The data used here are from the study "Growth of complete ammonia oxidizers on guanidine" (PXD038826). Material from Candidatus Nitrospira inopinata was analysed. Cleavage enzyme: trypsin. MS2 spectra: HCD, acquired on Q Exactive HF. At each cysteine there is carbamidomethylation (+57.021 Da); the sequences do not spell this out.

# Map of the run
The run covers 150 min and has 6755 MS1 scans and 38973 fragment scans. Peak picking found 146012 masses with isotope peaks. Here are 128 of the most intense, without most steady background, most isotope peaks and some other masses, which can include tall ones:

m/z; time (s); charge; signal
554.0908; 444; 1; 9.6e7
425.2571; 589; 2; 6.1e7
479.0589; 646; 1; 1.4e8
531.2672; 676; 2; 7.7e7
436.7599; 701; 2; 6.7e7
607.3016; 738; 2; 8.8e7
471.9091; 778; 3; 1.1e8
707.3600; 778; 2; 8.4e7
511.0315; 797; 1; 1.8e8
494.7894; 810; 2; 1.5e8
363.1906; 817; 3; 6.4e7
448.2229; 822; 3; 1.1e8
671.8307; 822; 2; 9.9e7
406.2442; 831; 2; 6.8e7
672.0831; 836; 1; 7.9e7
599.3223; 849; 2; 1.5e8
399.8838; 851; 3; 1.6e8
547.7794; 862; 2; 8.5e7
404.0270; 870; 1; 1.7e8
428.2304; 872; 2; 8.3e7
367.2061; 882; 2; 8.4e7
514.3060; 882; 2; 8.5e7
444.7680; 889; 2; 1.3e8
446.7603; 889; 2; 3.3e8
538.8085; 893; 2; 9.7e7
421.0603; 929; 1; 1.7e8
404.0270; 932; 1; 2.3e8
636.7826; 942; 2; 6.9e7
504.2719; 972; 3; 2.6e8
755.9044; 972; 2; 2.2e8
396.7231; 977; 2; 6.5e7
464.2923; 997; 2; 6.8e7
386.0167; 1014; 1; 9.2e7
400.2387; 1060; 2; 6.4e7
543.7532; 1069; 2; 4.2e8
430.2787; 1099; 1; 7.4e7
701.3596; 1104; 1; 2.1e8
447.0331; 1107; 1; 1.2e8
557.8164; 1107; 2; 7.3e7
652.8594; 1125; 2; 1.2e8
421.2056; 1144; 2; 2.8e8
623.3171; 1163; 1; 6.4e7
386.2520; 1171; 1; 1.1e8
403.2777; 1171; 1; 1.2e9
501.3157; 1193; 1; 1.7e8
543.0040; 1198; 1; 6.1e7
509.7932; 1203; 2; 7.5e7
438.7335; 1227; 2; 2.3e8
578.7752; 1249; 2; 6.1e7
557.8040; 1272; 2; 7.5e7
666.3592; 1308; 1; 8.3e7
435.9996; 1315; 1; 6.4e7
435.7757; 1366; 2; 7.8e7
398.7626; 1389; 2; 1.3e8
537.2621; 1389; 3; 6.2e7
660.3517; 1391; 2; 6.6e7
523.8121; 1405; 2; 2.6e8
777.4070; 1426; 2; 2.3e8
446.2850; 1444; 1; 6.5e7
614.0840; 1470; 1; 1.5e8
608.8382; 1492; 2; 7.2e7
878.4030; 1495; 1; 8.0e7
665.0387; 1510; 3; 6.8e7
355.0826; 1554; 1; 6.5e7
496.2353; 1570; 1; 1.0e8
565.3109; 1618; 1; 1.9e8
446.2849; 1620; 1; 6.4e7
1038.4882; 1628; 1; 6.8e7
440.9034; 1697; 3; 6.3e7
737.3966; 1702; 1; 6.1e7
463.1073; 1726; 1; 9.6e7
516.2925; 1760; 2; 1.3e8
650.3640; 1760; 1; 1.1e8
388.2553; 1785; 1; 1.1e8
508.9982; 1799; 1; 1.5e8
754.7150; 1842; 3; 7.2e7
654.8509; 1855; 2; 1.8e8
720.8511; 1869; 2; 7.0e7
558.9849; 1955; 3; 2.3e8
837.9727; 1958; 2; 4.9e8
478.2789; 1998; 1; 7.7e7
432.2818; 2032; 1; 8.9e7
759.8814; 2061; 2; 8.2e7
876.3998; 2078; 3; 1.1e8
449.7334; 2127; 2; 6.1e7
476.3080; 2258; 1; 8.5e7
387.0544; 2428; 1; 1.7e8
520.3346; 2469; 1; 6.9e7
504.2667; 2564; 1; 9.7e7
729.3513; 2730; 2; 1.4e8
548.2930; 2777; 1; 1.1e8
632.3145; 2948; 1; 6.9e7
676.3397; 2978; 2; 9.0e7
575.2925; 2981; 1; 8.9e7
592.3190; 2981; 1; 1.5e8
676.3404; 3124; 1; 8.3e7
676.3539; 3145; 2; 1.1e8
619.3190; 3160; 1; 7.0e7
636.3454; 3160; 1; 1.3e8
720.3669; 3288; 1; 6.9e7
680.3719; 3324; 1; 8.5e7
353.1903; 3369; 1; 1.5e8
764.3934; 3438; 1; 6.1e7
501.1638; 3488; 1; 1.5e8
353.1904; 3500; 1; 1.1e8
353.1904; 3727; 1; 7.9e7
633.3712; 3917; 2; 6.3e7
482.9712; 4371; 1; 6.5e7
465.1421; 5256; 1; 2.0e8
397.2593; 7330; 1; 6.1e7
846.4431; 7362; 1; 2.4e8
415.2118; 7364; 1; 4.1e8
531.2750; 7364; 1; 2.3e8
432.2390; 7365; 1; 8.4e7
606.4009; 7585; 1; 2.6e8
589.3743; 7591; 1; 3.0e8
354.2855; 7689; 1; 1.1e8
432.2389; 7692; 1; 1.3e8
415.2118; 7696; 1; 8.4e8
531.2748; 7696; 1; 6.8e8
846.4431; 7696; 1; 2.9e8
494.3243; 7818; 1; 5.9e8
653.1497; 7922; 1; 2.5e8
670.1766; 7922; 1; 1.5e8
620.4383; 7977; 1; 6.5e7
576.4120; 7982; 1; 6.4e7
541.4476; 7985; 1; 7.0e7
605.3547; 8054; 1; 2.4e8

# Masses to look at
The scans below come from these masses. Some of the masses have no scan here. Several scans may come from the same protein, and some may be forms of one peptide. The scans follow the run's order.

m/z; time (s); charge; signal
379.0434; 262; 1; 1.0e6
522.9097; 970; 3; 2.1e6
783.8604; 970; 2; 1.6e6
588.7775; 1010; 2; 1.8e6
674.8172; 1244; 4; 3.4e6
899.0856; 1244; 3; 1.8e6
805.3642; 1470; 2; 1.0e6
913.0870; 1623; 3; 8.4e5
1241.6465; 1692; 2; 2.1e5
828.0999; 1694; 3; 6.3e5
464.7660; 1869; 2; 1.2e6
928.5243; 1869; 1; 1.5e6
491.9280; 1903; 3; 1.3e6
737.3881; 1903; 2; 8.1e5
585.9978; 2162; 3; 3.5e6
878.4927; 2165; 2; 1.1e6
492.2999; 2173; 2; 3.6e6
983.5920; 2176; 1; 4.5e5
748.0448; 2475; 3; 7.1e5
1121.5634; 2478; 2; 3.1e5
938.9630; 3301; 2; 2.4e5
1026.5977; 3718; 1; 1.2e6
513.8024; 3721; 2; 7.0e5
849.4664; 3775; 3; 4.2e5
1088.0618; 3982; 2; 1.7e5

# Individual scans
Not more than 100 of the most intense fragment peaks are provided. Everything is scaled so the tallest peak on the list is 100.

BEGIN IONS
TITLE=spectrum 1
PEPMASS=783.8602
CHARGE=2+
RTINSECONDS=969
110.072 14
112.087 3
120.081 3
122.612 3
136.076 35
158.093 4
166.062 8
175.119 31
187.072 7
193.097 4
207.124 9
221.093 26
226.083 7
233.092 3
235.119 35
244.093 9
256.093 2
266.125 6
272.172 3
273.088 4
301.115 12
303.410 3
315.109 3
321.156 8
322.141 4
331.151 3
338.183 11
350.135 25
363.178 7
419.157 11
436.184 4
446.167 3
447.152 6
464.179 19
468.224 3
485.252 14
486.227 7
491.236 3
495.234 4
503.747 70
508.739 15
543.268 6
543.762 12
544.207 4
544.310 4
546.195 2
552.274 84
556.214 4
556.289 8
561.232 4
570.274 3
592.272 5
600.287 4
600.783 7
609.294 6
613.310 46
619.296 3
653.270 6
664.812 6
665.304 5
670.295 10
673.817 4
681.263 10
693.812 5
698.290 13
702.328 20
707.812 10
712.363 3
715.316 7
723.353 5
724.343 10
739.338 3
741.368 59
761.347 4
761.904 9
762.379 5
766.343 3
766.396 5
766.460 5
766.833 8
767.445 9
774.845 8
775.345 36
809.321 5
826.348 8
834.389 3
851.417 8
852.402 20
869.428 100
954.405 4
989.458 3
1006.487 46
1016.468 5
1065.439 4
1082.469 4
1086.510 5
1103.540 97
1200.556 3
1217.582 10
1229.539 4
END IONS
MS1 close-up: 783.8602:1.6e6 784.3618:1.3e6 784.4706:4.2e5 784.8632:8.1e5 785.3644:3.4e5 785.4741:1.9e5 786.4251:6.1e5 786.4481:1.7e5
Peptide: YGENPHQQGAFYR, 0.99
From: Bifunctional purine biosynthesis protein PurH (purH, A0A0S4KW79, Candidatus Nitrospira)
Matched peaks: 110.072 = imm. H; 112.087 = imm. R-NH3; 120.081 = imm. F; 136.076 = imm. Y; 158.093 = y1-NH3; 175.119 = y1; 187.072 = int. GE; 193.097 = a2; 207.124 = int. PH-CO; 221.093 = b2; 226.083 = int. EN-H2O; 235.119 = int. PH; 244.093 = int. EN; 266.125 = int. HQ; 301.115 = int. GEN; 321.156 = y2-NH3; 322.141 = a3; 338.183 = y2; 350.135 = b3; 363.178 = int. PHQ; 436.184 = a4; 446.167 = b4-H2O; 447.152 = b4-NH3; 464.179 = b4; 468.224 = y3-NH3; 485.252 = y3; 491.236 = int. PHQQ; 495.234 = y8-NH3(2+); 503.747 = y8(2+); 543.762 = y9-NH3(2+); 544.207 = b5-NH3; 552.274 = y9(2+); 556.289 = y4; 561.232 = b5; 600.783 = y10-NH3(2+); 609.294 = y10(2+); 613.310 = y5; 619.296 = int. PHQQGA; 664.812 = y11-H2O(2+); 665.304 = y11-NH3(2+); 670.295 = a6; 673.817 = y11(2+); 681.263 = b6-NH3; 693.812 = y12-NH3(2+); 698.290 = b6; 702.328 = y12(2+); 724.343 = y6-NH3; 741.368 = y6; 775.345 = precursor-NH3(2+); 809.321 = b7-NH3; 826.348 = b7; 852.402 = y7-NH3; 869.428 = y7; 954.405 = b8; 989.458 = y8-NH3; 1006.487 = y8; 1065.439 = b10-NH3; 1082.469 = b10; 1086.510 = y9-NH3; 1103.540 = y9; 1200.556 = y10-NH3; 1217.582 = y10; 1229.539 = b11

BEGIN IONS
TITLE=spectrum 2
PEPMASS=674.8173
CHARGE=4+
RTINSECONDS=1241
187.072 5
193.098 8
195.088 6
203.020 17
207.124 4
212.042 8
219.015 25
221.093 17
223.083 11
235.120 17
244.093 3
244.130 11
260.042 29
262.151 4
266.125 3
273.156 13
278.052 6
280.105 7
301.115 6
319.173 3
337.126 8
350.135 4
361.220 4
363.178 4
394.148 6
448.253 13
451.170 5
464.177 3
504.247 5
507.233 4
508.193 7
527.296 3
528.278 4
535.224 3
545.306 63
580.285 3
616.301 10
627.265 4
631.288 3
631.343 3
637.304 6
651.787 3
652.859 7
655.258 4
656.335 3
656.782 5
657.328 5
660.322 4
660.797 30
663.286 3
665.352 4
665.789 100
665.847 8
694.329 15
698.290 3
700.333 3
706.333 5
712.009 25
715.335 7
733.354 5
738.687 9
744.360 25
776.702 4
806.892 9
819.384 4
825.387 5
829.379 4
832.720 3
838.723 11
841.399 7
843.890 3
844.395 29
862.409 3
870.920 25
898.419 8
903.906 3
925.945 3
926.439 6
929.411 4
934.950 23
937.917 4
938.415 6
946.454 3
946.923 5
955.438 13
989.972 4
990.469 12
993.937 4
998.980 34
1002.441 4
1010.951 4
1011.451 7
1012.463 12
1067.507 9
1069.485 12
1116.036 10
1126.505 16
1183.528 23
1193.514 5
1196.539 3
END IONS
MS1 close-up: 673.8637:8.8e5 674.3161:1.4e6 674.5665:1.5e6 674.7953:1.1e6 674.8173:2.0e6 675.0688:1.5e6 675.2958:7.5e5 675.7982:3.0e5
Peptide: YGENPHQQGAFYREAGSQEPSVSR at M+2, 0.99
From: Bifunctional purine biosynthesis protein PurH (purH, A0A0S4KW79, Candidatus Nitrospira)
Matched peaks: 187.072 = int. GE; 193.098 = a2; 207.124 = int. PH-CO; 221.093 = b2; 235.120 = int. PH; 244.093 = int. EN; 262.151 = y2; 266.125 = int. HQ; 273.156 = y5(2+); 301.115 = int. GEN; 350.135 = b3; 361.220 = y3; 363.178 = int. PHQ; 448.253 = y4; 464.177 = b4; 527.296 = y5-H2O; 528.278 = y5-NH3; 545.306 = y5; 656.335 = y6-H2O; 657.328 = y6-NH3; 698.290 = b6; 712.009 = y19(3+); 733.354 = y13(2+); 744.360 = y20(3+); 806.892 = y14(2+); 825.387 = y22(3+); 844.395 = y23(3+); 862.409 = y16-NH3(2+); 870.920 = y16(2+); 925.945 = y17-H2O(2+); 926.439 = y17-NH3(2+); 934.950 = y17(2+); 937.917 = b17-H2O(2+); 938.415 = b17-NH3(2+); 946.454 = y9; 946.923 = b17(2+); 989.972 = y18-H2O(2+); 990.469 = y18-NH3(2+); 998.980 = y18(2+); 1002.441 = b18-NH3(2+); 1010.951 = b18(2+); 1011.451 = b18(2+) M+1; 1067.507 = y19(2+); 1116.036 = y20(2+)

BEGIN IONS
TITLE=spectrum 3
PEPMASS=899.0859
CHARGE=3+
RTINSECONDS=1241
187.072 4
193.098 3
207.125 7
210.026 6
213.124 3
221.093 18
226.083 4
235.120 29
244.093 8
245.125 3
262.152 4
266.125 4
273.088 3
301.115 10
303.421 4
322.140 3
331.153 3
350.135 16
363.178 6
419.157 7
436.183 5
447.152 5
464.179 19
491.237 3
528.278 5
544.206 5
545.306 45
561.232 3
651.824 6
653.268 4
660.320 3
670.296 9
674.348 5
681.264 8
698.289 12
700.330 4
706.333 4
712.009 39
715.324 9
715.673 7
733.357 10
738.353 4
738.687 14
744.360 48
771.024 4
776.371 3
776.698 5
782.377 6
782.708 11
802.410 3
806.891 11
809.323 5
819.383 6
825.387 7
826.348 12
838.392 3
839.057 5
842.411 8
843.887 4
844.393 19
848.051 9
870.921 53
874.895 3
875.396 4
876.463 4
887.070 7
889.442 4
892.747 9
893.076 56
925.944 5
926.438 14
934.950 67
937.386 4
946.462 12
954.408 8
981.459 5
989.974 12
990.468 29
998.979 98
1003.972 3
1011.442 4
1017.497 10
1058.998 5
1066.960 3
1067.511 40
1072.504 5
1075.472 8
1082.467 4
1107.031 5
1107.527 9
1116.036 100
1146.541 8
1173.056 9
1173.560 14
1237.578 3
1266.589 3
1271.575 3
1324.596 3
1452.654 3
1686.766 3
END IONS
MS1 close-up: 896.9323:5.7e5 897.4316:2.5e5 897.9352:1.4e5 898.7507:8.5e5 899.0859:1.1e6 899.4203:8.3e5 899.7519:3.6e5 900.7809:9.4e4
Peptide: YGENPHQQGAFYREAGSQEPSVSR at M+1, 0.99
From: Bifunctional purine biosynthesis protein PurH (purH, A0A0S4KW79, Candidatus Nitrospira)
Matched peaks: 187.072 = int. GE; 193.098 = a2; 207.125 = int. PH-CO; 221.093 = b2; 226.083 = int. EN-H2O; 235.120 = int. PH; 244.093 = int. EN; 245.125 = y2-NH3; 262.152 = y2; 266.125 = int. HQ; 301.115 = int. GEN; 322.140 = a3; 350.135 = b3; 363.178 = int. PHQ; 436.183 = a4; 447.152 = b4-NH3; 464.179 = b4; 491.237 = int. PHQQ; 528.278 = y5-NH3; 544.206 = b5-NH3; 545.306 = y5; 561.232 = b5; 651.824 = y12(2+); 670.296 = a6; 674.348 = y6; 681.264 = b6-NH3; 698.289 = b6; 733.357 = y13(2+); 782.377 = y21(3+); 782.708 = y21(3+) M+1; 802.410 = y7; 806.891 = y14(2+); 809.323 = b7-NH3; 825.387 = y22(3+); 826.348 = b7; 842.411 = y15(2+); 844.393 = y23(3+); 870.921 = y16(2+); 874.895 = b15(2+); 875.396 = b15(2+) M+1; 889.442 = y8; 892.747 = precursor-H2O(3+); 893.076 = precursor-NH3(3+); 925.944 = y17-H2O(2+); 926.438 = y17-NH3(2+); 934.950 = y17(2+); 937.386 = b8-NH3; 946.462 = y9; 954.408 = b8; 989.974 = y18-H2O(2+); 990.468 = y18-NH3(2+); 998.979 = y18(2+); 1017.497 = y10; 1058.998 = y19-NH3(2+); 1066.960 = b19-NH3(2+); 1067.511 = y19(2+); 1075.472 = b19(2+); 1082.467 = b10; 1107.031 = y20-H2O(2+); 1107.527 = y20-NH3(2+); 1116.036 = y20(2+); 1146.541 = y11; 1173.056 = y21(2+); 1173.560 = y21(2+) M+1; 1237.578 = y22(2+)

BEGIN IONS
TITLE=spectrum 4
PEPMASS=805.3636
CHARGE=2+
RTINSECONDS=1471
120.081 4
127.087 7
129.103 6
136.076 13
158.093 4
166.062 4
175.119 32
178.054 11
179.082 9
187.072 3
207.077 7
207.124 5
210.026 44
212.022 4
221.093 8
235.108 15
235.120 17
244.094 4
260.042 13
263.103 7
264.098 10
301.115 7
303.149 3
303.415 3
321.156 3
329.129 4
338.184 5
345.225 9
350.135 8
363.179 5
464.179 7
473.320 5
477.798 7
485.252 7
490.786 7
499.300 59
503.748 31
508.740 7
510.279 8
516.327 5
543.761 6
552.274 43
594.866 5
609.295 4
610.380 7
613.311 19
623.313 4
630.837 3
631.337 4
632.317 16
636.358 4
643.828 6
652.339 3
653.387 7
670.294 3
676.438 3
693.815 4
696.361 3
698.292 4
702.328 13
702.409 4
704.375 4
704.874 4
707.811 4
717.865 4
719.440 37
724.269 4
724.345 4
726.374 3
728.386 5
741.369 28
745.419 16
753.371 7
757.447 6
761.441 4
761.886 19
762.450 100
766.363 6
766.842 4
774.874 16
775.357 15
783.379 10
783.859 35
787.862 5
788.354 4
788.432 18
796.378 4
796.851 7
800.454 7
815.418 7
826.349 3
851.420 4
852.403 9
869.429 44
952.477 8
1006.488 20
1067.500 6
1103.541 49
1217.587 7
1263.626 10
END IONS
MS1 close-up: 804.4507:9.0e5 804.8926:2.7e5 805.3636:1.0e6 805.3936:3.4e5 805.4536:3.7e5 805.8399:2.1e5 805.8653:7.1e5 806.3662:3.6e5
Against scan 1, the neutral mass is about 43.01 Da heavier. Recurring here: scan 1's y7, y8, y8(2+), y9, y9(2+), y10, y10(2+) and y12(2+). Moved by the same mass: that scan's b2 to 264.098.
Peptide: (+43.01)-YGENPHQQGAFYR, 0.90
From: Bifunctional purine biosynthesis protein PurH (purH, A0A0S4KW79, Candidatus Nitrospira)
Matched peaks: 120.081 = imm. F; 136.076 = imm. Y; 158.093 = y1-NH3; 175.119 = y1; 179.082 = a1; 207.077 = b1; 264.098 = b2; 301.115 = int. GEN; 321.156 = y2-NH3; 338.184 = y2; 363.179 = int. PHQ; 485.252 = y3; 503.748 = y8(2+); 543.761 = y9-NH3(2+); 552.274 = y9(2+); 609.295 = y10(2+); 613.311 = y5; 693.815 = y12-NH3(2+); 702.328 = y12(2+); 724.269 = b6-NH3; 724.345 = y6-NH3; 741.369 = y6; 796.851 = precursor-NH3(2+); 852.403 = y7-NH3; 869.429 = y7; 1006.488 = y8; 1103.541 = y9; 1217.587 = y10

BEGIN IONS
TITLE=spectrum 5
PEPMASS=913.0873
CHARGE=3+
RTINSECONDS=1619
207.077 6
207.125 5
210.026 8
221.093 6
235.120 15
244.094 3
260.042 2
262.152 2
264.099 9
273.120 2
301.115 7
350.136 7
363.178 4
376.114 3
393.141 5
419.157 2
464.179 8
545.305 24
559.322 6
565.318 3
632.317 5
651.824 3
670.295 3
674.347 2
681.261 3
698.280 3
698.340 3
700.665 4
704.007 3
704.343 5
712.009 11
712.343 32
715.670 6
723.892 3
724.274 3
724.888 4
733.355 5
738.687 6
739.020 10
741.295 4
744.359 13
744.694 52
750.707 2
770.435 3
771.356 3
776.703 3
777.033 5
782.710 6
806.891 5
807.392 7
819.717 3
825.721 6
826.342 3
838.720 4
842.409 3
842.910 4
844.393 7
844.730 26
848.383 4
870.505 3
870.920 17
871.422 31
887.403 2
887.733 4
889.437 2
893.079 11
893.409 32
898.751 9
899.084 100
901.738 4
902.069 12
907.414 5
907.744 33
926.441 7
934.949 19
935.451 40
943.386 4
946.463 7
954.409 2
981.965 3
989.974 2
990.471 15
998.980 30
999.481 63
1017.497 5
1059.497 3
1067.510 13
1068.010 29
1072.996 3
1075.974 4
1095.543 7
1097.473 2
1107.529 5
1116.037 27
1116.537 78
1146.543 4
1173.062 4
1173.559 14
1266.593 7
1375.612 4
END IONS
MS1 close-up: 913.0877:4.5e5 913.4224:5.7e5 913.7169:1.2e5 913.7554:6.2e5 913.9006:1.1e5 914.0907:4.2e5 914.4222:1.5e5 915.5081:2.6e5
Against scan 4, this peptide measures about 1127.53 Da heavier. Shared peaks include scan 4's b1 and b2. Shifted by that mass, divided by the ion's charge: scan 4's y8(2+) to 1067.510 (y19(2+) here), y9(2+) to 1116.037 (y20(2+) here), y10(2+) to 1173.062 (y21(2+) here).
Peptide: (+43.01)-YGENPHQQGAFYREAGSQEPSVSR, 0.85; else anything else, 0.15
From: Bifunctional purine biosynthesis protein PurH (purH, A0A0S4KW79, Candidatus Nitrospira)
Matched peaks: 207.077 = b1; 262.152 = y2; 264.099 = b2; 273.120 = int. GSQ; 301.115 = int. GEN; 363.178 = int. PHQ; 393.141 = b3; 545.305 = y5; 651.824 = y12(2+); 674.347 = y6; 724.274 = b6-NH3; 733.355 = y13(2+); 741.295 = b6; 806.891 = y14(2+); 807.392 = y14(2+) M+1; 842.409 = y15(2+); 842.910 = y15(2+) M+1; 844.393 = y23(3+); 870.920 = y16(2+); 871.422 = y8-H2O; 889.437 = y8; 907.414 = precursor-NH3(3+); 926.441 = y17-NH3(2+); 934.949 = y17(2+); 935.451 = y17(2+) M+1; 946.463 = y9; 989.974 = y18-H2O(2+); 990.471 = y18-NH3(2+); 998.980 = y18(2+); 999.481 = y10-H2O; 1017.497 = y10; 1067.510 = y19(2+); 1068.010 = y19(2+) M+1; 1107.529 = y20-NH3(2+); 1116.037 = y20(2+); 1146.543 = y11; 1173.062 = y21(2+)

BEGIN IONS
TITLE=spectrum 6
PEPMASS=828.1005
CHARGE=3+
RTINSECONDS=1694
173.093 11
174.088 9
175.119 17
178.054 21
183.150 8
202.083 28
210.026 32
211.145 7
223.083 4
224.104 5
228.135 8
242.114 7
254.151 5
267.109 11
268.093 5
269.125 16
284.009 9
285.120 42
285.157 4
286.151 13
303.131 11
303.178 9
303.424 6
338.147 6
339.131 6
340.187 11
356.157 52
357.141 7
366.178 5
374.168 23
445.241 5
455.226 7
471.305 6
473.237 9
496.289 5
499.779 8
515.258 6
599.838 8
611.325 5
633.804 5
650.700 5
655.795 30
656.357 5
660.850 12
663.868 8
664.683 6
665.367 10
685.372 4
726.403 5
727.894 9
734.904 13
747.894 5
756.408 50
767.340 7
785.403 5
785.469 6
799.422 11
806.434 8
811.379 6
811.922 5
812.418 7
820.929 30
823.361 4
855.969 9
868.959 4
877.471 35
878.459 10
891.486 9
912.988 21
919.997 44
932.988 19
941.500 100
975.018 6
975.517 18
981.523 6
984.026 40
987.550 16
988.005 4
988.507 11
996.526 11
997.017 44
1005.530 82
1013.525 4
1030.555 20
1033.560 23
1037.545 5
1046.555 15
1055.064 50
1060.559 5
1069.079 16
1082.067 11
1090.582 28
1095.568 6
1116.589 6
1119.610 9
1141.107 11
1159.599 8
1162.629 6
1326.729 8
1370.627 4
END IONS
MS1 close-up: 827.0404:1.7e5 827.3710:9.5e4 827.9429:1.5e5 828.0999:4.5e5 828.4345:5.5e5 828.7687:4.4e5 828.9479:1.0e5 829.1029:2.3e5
Peptide: NSTAVQGALEGGATINPASPSK(+43.01)GRR, 0.90
From: Bifunctional protein GlmU (glmU, A0A0S4KVV4, Candidatus Nitrospira)
Matched peaks: 173.093 = int. TA; 174.088 = a2; 175.119 = y1; 202.083 = b2; 228.135 = int. VQ; 285.120 = b3-H2O; 285.157 = int. VQG; 303.131 = b3; 356.157 = b4-H2O; 357.141 = b4-NH3; 374.168 = b4; 445.241 = a5; 455.226 = b5-H2O; 473.237 = b5; 499.779 = y9(2+); 663.868 = y12(2+); 726.403 = y6-NH3; 727.894 = y14(2+); 747.894 = y15-NH3(2+); 756.408 = y15(2+); 811.922 = y16-H2O(2+); 812.418 = y16-NH3(2+); 820.929 = y16(2+); 868.959 = y17-NH3(2+); 877.471 = y17(2+); 912.988 = y18(2+); 932.988 = y19-NH3(2+); 941.500 = y19(2+); 981.523 = y9-NH3; 996.526 = y20-H2O(2+); 997.017 = y20-NH3(2+); 1005.530 = y20(2+); 1046.555 = y21-NH3(2+); 1055.064 = y21(2+); 1082.067 = y22-NH3(2+); 1090.582 = y22(2+); 1095.568 = y10-NH3; 1141.107 = y23(2+); 1326.729 = y12

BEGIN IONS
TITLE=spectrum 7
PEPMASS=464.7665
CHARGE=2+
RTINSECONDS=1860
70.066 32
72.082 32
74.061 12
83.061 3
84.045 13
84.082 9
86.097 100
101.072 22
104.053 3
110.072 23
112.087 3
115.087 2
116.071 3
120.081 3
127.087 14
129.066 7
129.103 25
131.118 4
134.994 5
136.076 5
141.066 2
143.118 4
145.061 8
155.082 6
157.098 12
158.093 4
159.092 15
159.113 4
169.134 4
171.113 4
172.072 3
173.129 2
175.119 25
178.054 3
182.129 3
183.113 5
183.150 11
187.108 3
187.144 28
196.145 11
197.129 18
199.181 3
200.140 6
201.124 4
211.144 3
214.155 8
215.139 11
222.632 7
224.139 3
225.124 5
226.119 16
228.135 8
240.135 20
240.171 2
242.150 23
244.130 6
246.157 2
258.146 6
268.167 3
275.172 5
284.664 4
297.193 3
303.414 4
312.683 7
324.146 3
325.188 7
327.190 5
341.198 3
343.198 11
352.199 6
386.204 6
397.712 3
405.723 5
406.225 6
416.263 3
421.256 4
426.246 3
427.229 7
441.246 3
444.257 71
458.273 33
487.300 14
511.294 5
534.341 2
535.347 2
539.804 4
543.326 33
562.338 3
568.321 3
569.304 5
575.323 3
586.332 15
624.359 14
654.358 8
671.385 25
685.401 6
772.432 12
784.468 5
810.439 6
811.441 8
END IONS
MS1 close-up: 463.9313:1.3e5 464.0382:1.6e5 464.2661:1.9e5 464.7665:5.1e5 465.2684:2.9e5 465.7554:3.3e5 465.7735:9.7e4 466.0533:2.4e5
Peptide: (+43.01)-TLQVPTAR, 0.90
From: Bifunctional purine biosynthesis protein PurH (purH, A0A0S4KW79, Candidatus Nitrospira)
Matched peaks: 70.066 = imm. P; 72.082 = imm. V; 74.061 = imm. T; 84.045 = imm. Q-NH3; 86.097 = imm. L/I; 101.072 = imm. Q; 112.087 = imm. R-NH3; 145.061 = b1; 158.093 = y1-NH3; 175.119 = y1; 222.632 = y4(2+); 240.135 = b2-H2O; 246.157 = y2; 258.146 = b2; 325.188 = int. QVP; 327.190 = y6-H2O(2+); 386.204 = b3; 426.246 = y4-H2O; 427.229 = y4-NH3; 444.257 = y4; 543.326 = y5; 654.358 = y6-NH3; 671.385 = y6; 784.468 = y7

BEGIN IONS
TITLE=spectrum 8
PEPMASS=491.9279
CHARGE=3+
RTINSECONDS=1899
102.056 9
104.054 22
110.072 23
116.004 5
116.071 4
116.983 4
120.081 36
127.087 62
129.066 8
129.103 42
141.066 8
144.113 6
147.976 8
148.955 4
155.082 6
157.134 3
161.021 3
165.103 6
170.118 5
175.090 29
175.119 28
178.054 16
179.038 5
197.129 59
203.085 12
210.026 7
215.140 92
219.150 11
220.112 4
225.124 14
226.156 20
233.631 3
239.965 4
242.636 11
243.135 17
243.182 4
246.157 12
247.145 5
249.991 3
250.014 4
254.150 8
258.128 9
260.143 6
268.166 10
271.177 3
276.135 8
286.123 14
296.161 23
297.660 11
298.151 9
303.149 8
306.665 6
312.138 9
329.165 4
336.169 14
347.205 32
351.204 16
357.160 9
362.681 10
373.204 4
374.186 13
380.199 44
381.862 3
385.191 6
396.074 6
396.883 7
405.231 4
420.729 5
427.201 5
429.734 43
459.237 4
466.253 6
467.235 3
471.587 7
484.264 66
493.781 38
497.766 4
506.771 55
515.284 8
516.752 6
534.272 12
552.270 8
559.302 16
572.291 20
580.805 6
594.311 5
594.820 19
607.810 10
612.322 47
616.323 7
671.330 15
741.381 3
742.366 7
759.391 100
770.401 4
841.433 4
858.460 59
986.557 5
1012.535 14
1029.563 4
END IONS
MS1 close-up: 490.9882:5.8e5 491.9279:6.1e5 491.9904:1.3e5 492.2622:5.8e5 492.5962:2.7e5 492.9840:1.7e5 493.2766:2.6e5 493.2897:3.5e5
Peptide: ELAMK(+43.01)VFQHTAR, 0.90
From: Bifunctional purine biosynthesis protein PurH (purH, A0A0S4KW79, Candidatus Nitrospira)
Matched peaks: 102.056 = a1; 104.054 = imm. M; 110.072 = imm. H; 120.081 = imm. F; 165.103 = y3-H2O(2+); 175.090 = int. AM-CO; 175.119 = y1; 203.085 = int. AM; 215.140 = a2; 219.150 = int. VF-CO; 225.124 = b2-H2O; 233.631 = y4-H2O(2+); 242.636 = y4(2+); 243.135 = b2; 243.182 = int. K(+43.01)V-CO; 246.157 = y2; 247.145 = int. VF; 271.177 = int. K(+43.01)V; 276.135 = int. FQ; 296.161 = b3-H2O; 297.660 = y5-H2O(2+); 298.151 = y5-NH3(2+); 303.149 = int. MK(+43.01); 306.665 = y5(2+); 347.205 = y3; 374.186 = int. AMK(+43.01); 380.199 = y6(2+); 420.729 = y7-H2O(2+); 427.201 = b4-H2O; 429.734 = y7(2+); 466.253 = y4-H2O; 467.235 = y4-NH3; 484.264 = y4; 506.771 = y8-NH3(2+); 515.284 = y8(2+); 572.291 = y9-NH3(2+); 580.805 = y9(2+); 594.311 = y5-H2O; 607.810 = y10-NH3(2+); 612.322 = y5; 741.381 = y6-H2O; 742.366 = y6-NH3; 759.391 = y6; 841.433 = y7-NH3; 858.460 = y7; 1012.535 = y8-NH3; 1029.563 = y8

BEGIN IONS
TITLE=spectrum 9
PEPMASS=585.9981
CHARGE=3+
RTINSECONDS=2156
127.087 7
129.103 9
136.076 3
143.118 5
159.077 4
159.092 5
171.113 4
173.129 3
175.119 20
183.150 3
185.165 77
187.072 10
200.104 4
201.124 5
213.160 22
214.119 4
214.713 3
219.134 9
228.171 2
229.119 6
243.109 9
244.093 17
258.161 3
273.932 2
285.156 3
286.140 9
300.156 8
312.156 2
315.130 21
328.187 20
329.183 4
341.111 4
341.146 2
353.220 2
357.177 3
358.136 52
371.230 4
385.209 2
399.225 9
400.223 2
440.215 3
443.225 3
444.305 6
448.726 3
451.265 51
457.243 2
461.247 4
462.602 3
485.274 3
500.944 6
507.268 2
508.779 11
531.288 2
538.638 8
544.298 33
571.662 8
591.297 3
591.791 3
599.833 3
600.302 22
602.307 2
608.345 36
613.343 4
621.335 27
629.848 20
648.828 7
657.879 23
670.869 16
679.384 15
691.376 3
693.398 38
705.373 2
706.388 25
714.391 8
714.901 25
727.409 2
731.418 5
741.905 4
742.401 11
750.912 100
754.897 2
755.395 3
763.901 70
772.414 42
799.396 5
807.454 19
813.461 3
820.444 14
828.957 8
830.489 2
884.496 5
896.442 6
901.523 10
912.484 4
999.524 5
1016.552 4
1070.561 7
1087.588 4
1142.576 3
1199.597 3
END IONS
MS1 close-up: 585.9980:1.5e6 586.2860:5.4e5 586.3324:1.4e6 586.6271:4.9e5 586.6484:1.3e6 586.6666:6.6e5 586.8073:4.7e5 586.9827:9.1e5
Peptide: VLDAVK(+43.01)ADAVTGELRR, 0.85; else anything else, 0.15
From: Bifunctional purine biosynthesis protein PurH (purH, A0A0S4KW79, Candidatus Nitrospira)
Matched peaks: 143.118 = int. AV-CO; 159.077 = int. TG; 171.113 = int. AV; 173.129 = int. VT-CO; 175.119 = y1; 185.165 = a2; 187.072 = int. DA; 201.124 = int. VT; 213.160 = b2; 229.119 = int. LD; 286.140 = int. DAV; 300.156 = int. LDA; 328.187 = b3; 329.183 = int. AVTG; 357.177 = int. ADAV; 371.230 = a4; 399.225 = b4; 444.305 = y3; 451.265 = y8(2+); 457.243 = int. DAVK(+43.01); 508.779 = y9(2+); 544.298 = y10(2+); 613.343 = y5-NH3; 621.335 = y11-NH3(2+); 629.848 = y11(2+); 670.869 = y12-NH3(2+); 679.384 = y12(2+); 706.388 = y13-NH3(2+); 714.391 = y6-NH3; 714.901 = y13(2+); 731.418 = y6; 763.901 = y14-NH3(2+); 772.414 = y14(2+); 813.461 = y7-NH3; 820.444 = y15-NH3(2+); 828.957 = y15(2+); 830.489 = y7; 884.496 = y8-NH3; 901.523 = y8; 999.524 = y9-NH3; 1016.552 = y9; 1070.561 = y10-NH3; 1087.588 = y10

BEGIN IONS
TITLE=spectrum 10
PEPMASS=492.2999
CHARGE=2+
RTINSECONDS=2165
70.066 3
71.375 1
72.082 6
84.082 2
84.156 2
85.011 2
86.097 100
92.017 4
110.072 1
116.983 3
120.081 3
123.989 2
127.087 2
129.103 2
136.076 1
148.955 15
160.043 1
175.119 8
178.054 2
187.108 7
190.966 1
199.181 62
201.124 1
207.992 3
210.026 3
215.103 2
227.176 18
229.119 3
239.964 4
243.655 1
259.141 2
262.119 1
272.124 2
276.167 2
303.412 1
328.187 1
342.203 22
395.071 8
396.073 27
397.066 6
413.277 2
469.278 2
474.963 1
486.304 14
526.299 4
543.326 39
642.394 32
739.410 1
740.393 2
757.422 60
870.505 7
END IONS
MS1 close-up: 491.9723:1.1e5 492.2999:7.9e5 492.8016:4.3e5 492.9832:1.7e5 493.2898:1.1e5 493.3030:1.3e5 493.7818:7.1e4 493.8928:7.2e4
Peptide: LLDVGPLTR, 0.99
From: Bifunctional purine biosynthesis protein PurH (purH, A0A0S4KW79, Candidatus Nitrospira)
Matched peaks: 70.066 = imm. P; 72.082 = imm. V; 86.097 = imm. L/I; 175.119 = y1; 187.108 = int. DV-CO; 199.181 = a2; 201.124 = int. LD-CO; 215.103 = int. DV; 227.176 = b2; 229.119 = int. LD; 243.655 = y4(2+); 259.141 = y2-NH3; 272.124 = int. DVG; 276.167 = y2; 328.187 = int. LDV; 342.203 = b3; 469.278 = y4-NH3; 486.304 = y4; 526.299 = y5-NH3; 543.326 = y5; 642.394 = y6; 739.410 = y7-H2O; 740.393 = y7-NH3; 757.422 = y7; 870.505 = y8

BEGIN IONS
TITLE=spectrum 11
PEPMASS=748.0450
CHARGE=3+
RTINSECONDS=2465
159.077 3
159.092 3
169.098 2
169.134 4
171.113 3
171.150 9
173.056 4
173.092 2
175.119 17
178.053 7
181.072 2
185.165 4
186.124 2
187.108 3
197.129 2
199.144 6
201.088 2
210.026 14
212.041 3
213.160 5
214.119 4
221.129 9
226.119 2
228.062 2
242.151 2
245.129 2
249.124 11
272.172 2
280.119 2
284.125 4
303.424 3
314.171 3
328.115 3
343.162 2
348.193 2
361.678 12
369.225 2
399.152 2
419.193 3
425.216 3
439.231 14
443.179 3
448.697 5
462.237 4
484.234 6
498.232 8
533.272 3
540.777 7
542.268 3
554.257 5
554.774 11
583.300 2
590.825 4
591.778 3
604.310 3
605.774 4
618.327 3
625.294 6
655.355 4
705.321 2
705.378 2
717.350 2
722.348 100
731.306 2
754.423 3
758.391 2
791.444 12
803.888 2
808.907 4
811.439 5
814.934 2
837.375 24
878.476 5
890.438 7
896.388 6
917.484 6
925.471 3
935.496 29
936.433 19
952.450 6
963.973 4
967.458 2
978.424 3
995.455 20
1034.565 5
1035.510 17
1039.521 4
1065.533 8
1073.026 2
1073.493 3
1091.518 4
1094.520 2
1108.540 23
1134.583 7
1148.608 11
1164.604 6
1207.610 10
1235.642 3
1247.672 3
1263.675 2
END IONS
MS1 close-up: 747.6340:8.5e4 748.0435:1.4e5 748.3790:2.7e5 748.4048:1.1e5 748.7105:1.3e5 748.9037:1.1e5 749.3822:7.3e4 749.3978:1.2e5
Peptide: SAAK(+43.01)NHEDVLVVVDPADYTR, 0.85; else anything else, 0.15
From: Bifunctional purine biosynthesis protein PurH (purH, A0A0S4KW79, Candidatus Nitrospira)
Matched peaks: 159.077 = b2; 169.098 = int. PA; 171.150 = int. VV-CO; 175.119 = y1; 185.165 = int. VL-CO; 199.144 = int. VV; 213.160 = int. VL; 249.124 = b5-H2O(2+); 284.125 = int. DPA; 314.171 = int. VVD; 361.678 = y6(2+); 399.152 = int. DPAD; 419.193 = y7(2+); 439.231 = y3; 448.697 = b8(2+); 498.232 = b9(2+); 554.257 = y4; 554.774 = b10(2+); 604.310 = b11(2+); 625.294 = y5; 705.321 = y6-NH3; 722.348 = y6; 837.375 = y7; 896.388 = b8; 967.458 = a9; 978.424 = b9-NH3; 995.455 = b9; 1035.510 = y9; 1091.518 = b10-NH3; 1108.540 = b10; 1134.583 = y10; 1207.610 = b11; 1247.672 = y11

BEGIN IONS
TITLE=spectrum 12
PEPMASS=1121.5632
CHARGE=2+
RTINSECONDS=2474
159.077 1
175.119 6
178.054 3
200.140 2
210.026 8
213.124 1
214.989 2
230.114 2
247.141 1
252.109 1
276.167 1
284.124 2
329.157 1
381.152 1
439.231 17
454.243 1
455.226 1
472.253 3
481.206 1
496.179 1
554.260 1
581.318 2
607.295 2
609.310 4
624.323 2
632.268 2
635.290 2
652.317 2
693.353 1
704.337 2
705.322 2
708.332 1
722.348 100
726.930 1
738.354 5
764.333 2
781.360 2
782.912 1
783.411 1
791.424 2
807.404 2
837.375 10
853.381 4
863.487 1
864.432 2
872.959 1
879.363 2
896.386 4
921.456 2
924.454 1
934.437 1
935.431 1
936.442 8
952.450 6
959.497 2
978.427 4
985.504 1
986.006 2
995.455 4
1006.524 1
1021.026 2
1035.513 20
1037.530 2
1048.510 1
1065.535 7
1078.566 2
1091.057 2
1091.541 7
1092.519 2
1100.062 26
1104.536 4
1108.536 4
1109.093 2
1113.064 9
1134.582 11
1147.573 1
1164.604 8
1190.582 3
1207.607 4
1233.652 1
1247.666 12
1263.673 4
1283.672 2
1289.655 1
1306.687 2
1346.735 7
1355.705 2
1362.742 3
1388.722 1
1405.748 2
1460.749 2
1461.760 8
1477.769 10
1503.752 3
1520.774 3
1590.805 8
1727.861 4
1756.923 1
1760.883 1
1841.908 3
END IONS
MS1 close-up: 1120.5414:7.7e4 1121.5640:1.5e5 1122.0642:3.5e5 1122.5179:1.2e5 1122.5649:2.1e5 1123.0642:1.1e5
The same neutral mass as scan 11, at another charge and at about the same time. Shared peaks include that scan's y1, y3, y4, y6, y7, y9, y10 and y11.
Peptide: SAAK(+43.01)NHEDVLVVVDPADYTR, 0.65; else (+43.01)-SAAKNHEDVLVVVDPADYTR, 0.20; else anything else, 0.15
From: Bifunctional purine biosynthesis protein PurH (purH, A0A0S4KW79, Candidatus Nitrospira)
Matched peaks for the first candidate: 159.077 = b2; 175.119 = y1; 230.114 = b3; 252.109 = int. NH; 276.167 = y2; 284.124 = int. DPA; 381.152 = int. NHE; 439.231 = y3; 481.206 = int. HEDV; 496.179 = int. NHED; 554.260 = y4; 624.323 = a6; 635.290 = b6-NH3; 652.317 = b6; 704.337 = y6-H2O; 705.322 = y6-NH3; 722.348 = y6; 764.333 = b7-NH3; 781.360 = b7; 837.375 = y7; 864.432 = y15(2+); 879.363 = b8-NH3; 896.386 = b8; 921.456 = y16(2+); 936.442 = y8; 978.427 = b9-NH3; 995.455 = b9; 1035.513 = y9; 1108.536 = b10; 1134.582 = y10; 1190.582 = b11-NH3; 1207.607 = b11; 1247.666 = y11; 1289.655 = b12-NH3; 1306.687 = b12; 1346.735 = y12; 1388.722 = b13-NH3; 1405.748 = b13; 1461.760 = y13; 1503.752 = b14-NH3; 1520.774 = b14; 1590.805 = y14; 1727.861 = y15; 1841.908 = y16

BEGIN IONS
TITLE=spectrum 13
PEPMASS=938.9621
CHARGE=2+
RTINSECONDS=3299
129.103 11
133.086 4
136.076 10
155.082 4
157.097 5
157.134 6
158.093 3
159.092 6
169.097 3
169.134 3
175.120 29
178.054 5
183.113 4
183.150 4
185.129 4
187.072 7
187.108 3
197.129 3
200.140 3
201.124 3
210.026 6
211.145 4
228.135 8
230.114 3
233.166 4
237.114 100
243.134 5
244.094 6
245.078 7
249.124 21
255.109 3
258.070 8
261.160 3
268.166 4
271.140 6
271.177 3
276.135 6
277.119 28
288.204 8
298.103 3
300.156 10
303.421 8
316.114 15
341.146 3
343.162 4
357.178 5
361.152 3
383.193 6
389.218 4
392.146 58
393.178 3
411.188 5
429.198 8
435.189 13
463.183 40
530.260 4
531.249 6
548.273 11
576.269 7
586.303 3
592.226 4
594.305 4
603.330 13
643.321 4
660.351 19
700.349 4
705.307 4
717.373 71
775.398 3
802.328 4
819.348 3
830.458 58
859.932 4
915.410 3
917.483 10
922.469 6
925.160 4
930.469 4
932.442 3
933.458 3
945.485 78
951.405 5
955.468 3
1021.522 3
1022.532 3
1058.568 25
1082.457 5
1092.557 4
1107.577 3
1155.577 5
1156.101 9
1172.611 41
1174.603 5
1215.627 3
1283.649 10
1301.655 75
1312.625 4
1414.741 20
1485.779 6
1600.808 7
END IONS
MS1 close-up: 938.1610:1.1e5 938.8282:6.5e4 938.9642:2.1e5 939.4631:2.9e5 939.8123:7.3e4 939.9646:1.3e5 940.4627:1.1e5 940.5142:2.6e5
Peptide: FEDAIENIDIGGPSMLR, 0.99
From: Bifunctional purine biosynthesis protein PurH (purH, A0A0S4KW79, Candidatus Nitrospira)
Matched peaks: 155.082 = int. GP; 157.134 = int. AI-CO; 158.093 = y1-NH3; 175.120 = y1; 185.129 = int. AI; 187.072 = int. DA; 200.140 = int. NI-CO; 228.135 = int. NI; 243.134 = int. IE; 244.094 = int. EN; 245.078 = int. ED; 249.124 = a2; 271.177 = y2-NH3; 277.119 = b2; 288.204 = y2; 298.103 = int. EDA-H2O; 300.156 = int. DAI; 316.114 = int. EDA; 343.162 = int. NID; 357.178 = int. IEN; 392.146 = b3; 429.198 = int. EDAI; 435.189 = a4; 463.183 = b4; 548.273 = a5; 576.269 = b5; 586.303 = y5-NH3; 603.330 = y5; 643.321 = y6-NH3; 660.351 = y6; 700.349 = y7-NH3; 705.307 = b6; 717.373 = y7; 802.328 = b7-NH3; 819.348 = b7; 830.458 = y8; 915.410 = b8-NH3; 932.442 = b8; 945.485 = y9; 1058.568 = y10; 1155.577 = y11-NH3; 1172.611 = y11; 1283.649 = y12-H2O; 1301.655 = y12; 1414.741 = y13; 1485.779 = y14; 1600.808 = y15

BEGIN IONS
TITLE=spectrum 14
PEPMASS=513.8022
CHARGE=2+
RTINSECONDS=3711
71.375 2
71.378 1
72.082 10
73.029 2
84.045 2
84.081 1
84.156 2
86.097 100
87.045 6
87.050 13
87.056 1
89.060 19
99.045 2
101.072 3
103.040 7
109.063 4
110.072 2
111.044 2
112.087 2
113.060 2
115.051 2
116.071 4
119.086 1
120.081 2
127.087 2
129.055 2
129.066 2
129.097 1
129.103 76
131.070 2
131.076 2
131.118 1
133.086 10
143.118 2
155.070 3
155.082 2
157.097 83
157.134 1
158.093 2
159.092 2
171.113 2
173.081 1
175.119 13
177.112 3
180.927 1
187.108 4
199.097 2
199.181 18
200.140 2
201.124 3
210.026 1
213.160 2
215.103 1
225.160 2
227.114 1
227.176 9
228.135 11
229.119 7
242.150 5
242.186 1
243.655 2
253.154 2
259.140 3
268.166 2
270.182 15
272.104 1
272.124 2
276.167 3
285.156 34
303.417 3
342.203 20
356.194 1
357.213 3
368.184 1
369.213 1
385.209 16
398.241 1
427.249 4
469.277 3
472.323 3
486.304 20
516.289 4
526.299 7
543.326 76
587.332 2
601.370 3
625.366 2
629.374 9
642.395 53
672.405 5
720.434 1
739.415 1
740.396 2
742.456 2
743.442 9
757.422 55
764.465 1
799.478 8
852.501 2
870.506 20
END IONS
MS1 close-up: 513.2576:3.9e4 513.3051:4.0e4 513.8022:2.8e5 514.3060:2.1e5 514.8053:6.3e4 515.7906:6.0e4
Against scan 10, the neutral mass is about 43.00 Da heavier. The peaks in common include scan 10's y1, y2, y4, y4(2+), y5, y6, y7 and y8. Shifted by that mass: scan 10's b2 to 270.182, b3 to 385.209.
Peptide: (+43.01)-LLDVGPLTR, 0.85; else anything else, 0.15
From: Bifunctional purine biosynthesis protein PurH (purH, A0A0S4KW79, Candidatus Nitrospira)
Matched peaks: 72.082 = imm. V; 86.097 = imm. L/I; 112.087 = imm. R-NH3; 127.087 = int. GP-CO; 129.103 = a1; 155.082 = int. GP; 157.097 = b1; 158.093 = y1-NH3; 175.119 = y1; 187.108 = int. DV-CO; 201.124 = int. LD-CO; 215.103 = int. DV; 229.119 = int. LD; 242.186 = a2; 243.655 = y4(2+); 259.140 = y2-NH3; 268.166 = int. GPL; 270.182 = b2; 272.124 = int. DVG; 276.167 = y2; 357.213 = a3; 369.213 = int. GPLT; 385.209 = b3; 469.277 = y4-NH3; 486.304 = y4; 526.299 = y5-NH3; 543.326 = y5; 625.366 = y6-NH3; 642.395 = y6; 739.415 = y7-H2O; 740.396 = y7-NH3; 757.422 = y7; 852.501 = y8-H2O; 870.506 = y8

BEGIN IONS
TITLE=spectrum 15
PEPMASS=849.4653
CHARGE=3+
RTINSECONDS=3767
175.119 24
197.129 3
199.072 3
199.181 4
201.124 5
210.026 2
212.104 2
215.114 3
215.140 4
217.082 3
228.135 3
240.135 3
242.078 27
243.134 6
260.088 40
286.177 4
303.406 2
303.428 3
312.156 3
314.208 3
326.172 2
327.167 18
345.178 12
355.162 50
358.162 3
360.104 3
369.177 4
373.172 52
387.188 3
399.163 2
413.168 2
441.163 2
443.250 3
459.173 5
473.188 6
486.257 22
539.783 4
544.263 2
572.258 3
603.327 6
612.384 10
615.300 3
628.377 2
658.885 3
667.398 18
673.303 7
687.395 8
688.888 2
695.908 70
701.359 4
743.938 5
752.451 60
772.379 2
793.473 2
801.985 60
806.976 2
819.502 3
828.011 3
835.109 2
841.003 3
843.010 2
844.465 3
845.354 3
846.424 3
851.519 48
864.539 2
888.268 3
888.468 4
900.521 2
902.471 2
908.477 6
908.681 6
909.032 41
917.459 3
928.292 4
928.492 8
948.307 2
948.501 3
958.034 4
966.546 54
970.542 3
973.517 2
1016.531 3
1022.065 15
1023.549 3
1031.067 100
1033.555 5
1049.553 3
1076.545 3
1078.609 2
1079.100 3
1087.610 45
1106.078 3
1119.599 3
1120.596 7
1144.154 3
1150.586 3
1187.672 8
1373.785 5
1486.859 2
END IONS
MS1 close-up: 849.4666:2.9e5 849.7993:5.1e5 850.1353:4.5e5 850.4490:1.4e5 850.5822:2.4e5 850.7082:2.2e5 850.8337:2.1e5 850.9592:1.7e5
Peptide: (+43.01)-ESLIEDDVVIGPFAHLRPGALVR, 0.90
From: Bifunctional protein GlmU (glmU, A0A0S4KVV4, Candidatus Nitrospira)
Matched peaks: 175.119 = y1; 201.124 = int. SL; 215.140 = int. IE-CO; 242.078 = b2-H2O; 243.134 = int. IE; 260.088 = b2; 314.208 = int. SLI; 345.178 = a3; 355.162 = b3-H2O; 358.162 = int. IED; 360.104 = int. EDD; 373.172 = b3; 443.250 = int. SLIE; 459.173 = int. EDDV; 473.188 = int. IEDD; 486.257 = b4; 612.384 = y6; 615.300 = b5; 658.885 = y12-NH3(2+); 667.398 = y12(2+); 687.395 = y13-NH3(2+); 695.908 = y13(2+); 743.938 = y14-NH3(2+); 752.451 = y14(2+); 793.473 = y15-NH3(2+); 801.985 = y15(2+); 843.010 = y16-NH3(2+); 845.354 = b7; 851.519 = y16(2+); 864.539 = y8-NH3; 900.521 = y17-NH3(2+); 909.032 = y17(2+); 958.034 = y18-NH3(2+); 966.546 = y18(2+); 1016.531 = b18(2+); 1022.065 = y19-H2O(2+); 1031.067 = y19(2+); 1078.609 = y20-H2O(2+); 1079.100 = y20-NH3(2+); 1087.610 = y20(2+); 1144.154 = y21(2+); 1187.672 = y22(2+); 1373.785 = y13-NH3; 1486.859 = y14-NH3

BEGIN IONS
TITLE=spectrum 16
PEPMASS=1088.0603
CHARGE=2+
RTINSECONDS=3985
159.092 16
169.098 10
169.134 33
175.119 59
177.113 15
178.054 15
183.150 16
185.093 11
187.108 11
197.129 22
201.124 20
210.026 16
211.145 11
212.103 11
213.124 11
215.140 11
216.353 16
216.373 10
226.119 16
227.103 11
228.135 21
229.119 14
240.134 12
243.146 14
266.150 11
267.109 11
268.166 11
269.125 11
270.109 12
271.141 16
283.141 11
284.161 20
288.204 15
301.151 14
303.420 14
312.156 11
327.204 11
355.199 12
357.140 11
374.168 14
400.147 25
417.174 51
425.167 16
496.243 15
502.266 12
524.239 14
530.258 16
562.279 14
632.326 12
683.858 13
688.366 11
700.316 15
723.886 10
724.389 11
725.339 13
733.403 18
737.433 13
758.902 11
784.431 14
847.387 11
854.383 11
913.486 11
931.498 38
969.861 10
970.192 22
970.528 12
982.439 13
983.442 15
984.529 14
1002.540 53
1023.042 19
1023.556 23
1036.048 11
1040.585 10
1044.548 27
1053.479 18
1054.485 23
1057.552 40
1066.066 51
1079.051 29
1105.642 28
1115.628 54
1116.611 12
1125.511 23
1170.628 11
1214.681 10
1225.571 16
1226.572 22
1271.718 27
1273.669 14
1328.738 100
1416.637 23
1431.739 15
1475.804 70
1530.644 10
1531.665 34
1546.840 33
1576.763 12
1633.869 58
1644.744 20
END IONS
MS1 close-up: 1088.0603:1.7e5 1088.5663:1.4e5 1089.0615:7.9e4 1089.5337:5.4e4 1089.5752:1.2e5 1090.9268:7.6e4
Peptide: ETDPVSAFGGVIAFNRPVDLA, 0.99
From: Bifunctional purine biosynthesis protein PurH (purH, A0A0S4KW79, Candidatus Nitrospira)
Matched peaks: 266.150 = int. PVS-H2O; 284.161 = int. PVS; 312.156 = int. DPV; 327.204 = int. GGVI; 355.199 = int. PVSA; 425.167 = b4-H2O; 502.266 = int. PVSAF; 524.239 = b5-H2O; 700.316 = b7; 784.431 = y7; 847.387 = b8; 913.486 = y8-H2O; 931.498 = y8; 984.529 = y9-H2O; 1002.540 = y9; 1079.051 = precursor-H2O(2+); 1115.628 = y10; 1214.681 = y11; 1271.718 = y12; 1328.738 = y13; 1475.804 = y14; 1546.840 = y15; 1633.869 = y16

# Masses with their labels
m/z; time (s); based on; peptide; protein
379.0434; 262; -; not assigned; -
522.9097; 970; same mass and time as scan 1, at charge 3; YGENPHQQGAFYR; purH
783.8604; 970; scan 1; YGENPHQQGAFYR; purH
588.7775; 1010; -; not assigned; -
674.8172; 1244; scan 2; YGENPHQQGAFYREAGSQEPSVSR at M+2; purH
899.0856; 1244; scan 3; YGENPHQQGAFYREAGSQEPSVSR at M+1; purH
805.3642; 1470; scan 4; (+43.01)-YGENPHQQGAFYR; purH
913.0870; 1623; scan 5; (+43.01)-YGENPHQQGAFYREAGSQEPSVSR; purH
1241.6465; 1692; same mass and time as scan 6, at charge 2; NSTAVQGALEGGATINPASPSK(+43.01)GRR; glmU
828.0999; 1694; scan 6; NSTAVQGALEGGATINPASPSK(+43.01)GRR; glmU
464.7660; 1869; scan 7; (+43.01)-TLQVPTAR; purH
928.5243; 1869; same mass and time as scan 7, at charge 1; (+43.01)-TLQVPTAR; purH
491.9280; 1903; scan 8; ELAMK(+43.01)VFQHTAR; purH
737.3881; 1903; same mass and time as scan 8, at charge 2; ELAMK(+43.01)VFQHTAR; purH
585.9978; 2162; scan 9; VLDAVK(+43.01)ADAVTGELRR; purH
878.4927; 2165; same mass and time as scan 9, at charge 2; VLDAVK(+43.01)ADAVTGELRR; purH
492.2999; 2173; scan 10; LLDVGPLTR; purH
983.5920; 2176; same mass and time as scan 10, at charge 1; LLDVGPLTR; purH
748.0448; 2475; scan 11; SAAK(+43.01)NHEDVLVVVDPADYTR; purH
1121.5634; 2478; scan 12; SAAK(+43.01)NHEDVLVVVDPADYTR (site uncertain); purH
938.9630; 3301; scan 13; FEDAIENIDIGGPSMLR; purH
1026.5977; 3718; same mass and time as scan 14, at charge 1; (+43.01)-LLDVGPLTR; purH
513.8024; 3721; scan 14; (+43.01)-LLDVGPLTR; purH
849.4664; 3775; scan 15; (+43.01)-ESLIEDDVVIGPFAHLRPGALVR; glmU
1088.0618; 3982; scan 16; ETDPVSAFGGVIAFNRPVDLA; purH

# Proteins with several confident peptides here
- Scans 1, 2, 3, 4, 5, 7, 8, 9, 10, 11, 12, 13, 14 and 16: 9 peptides of Bifunctional purine biosynthesis protein PurH (purH, A0A0S4KW79, Candidatus Nitrospira). These scans cover residues 118-182, 218-241, 299-319, 353-361 and 391-398 of its 517 residues.
- Scans 6 and 15: 2 peptides of Bifunctional protein GlmU (glmU, A0A0S4KVV4, Candidatus Nitrospira). These scans cover residues 352-374 and 495-519 of its 520 residues.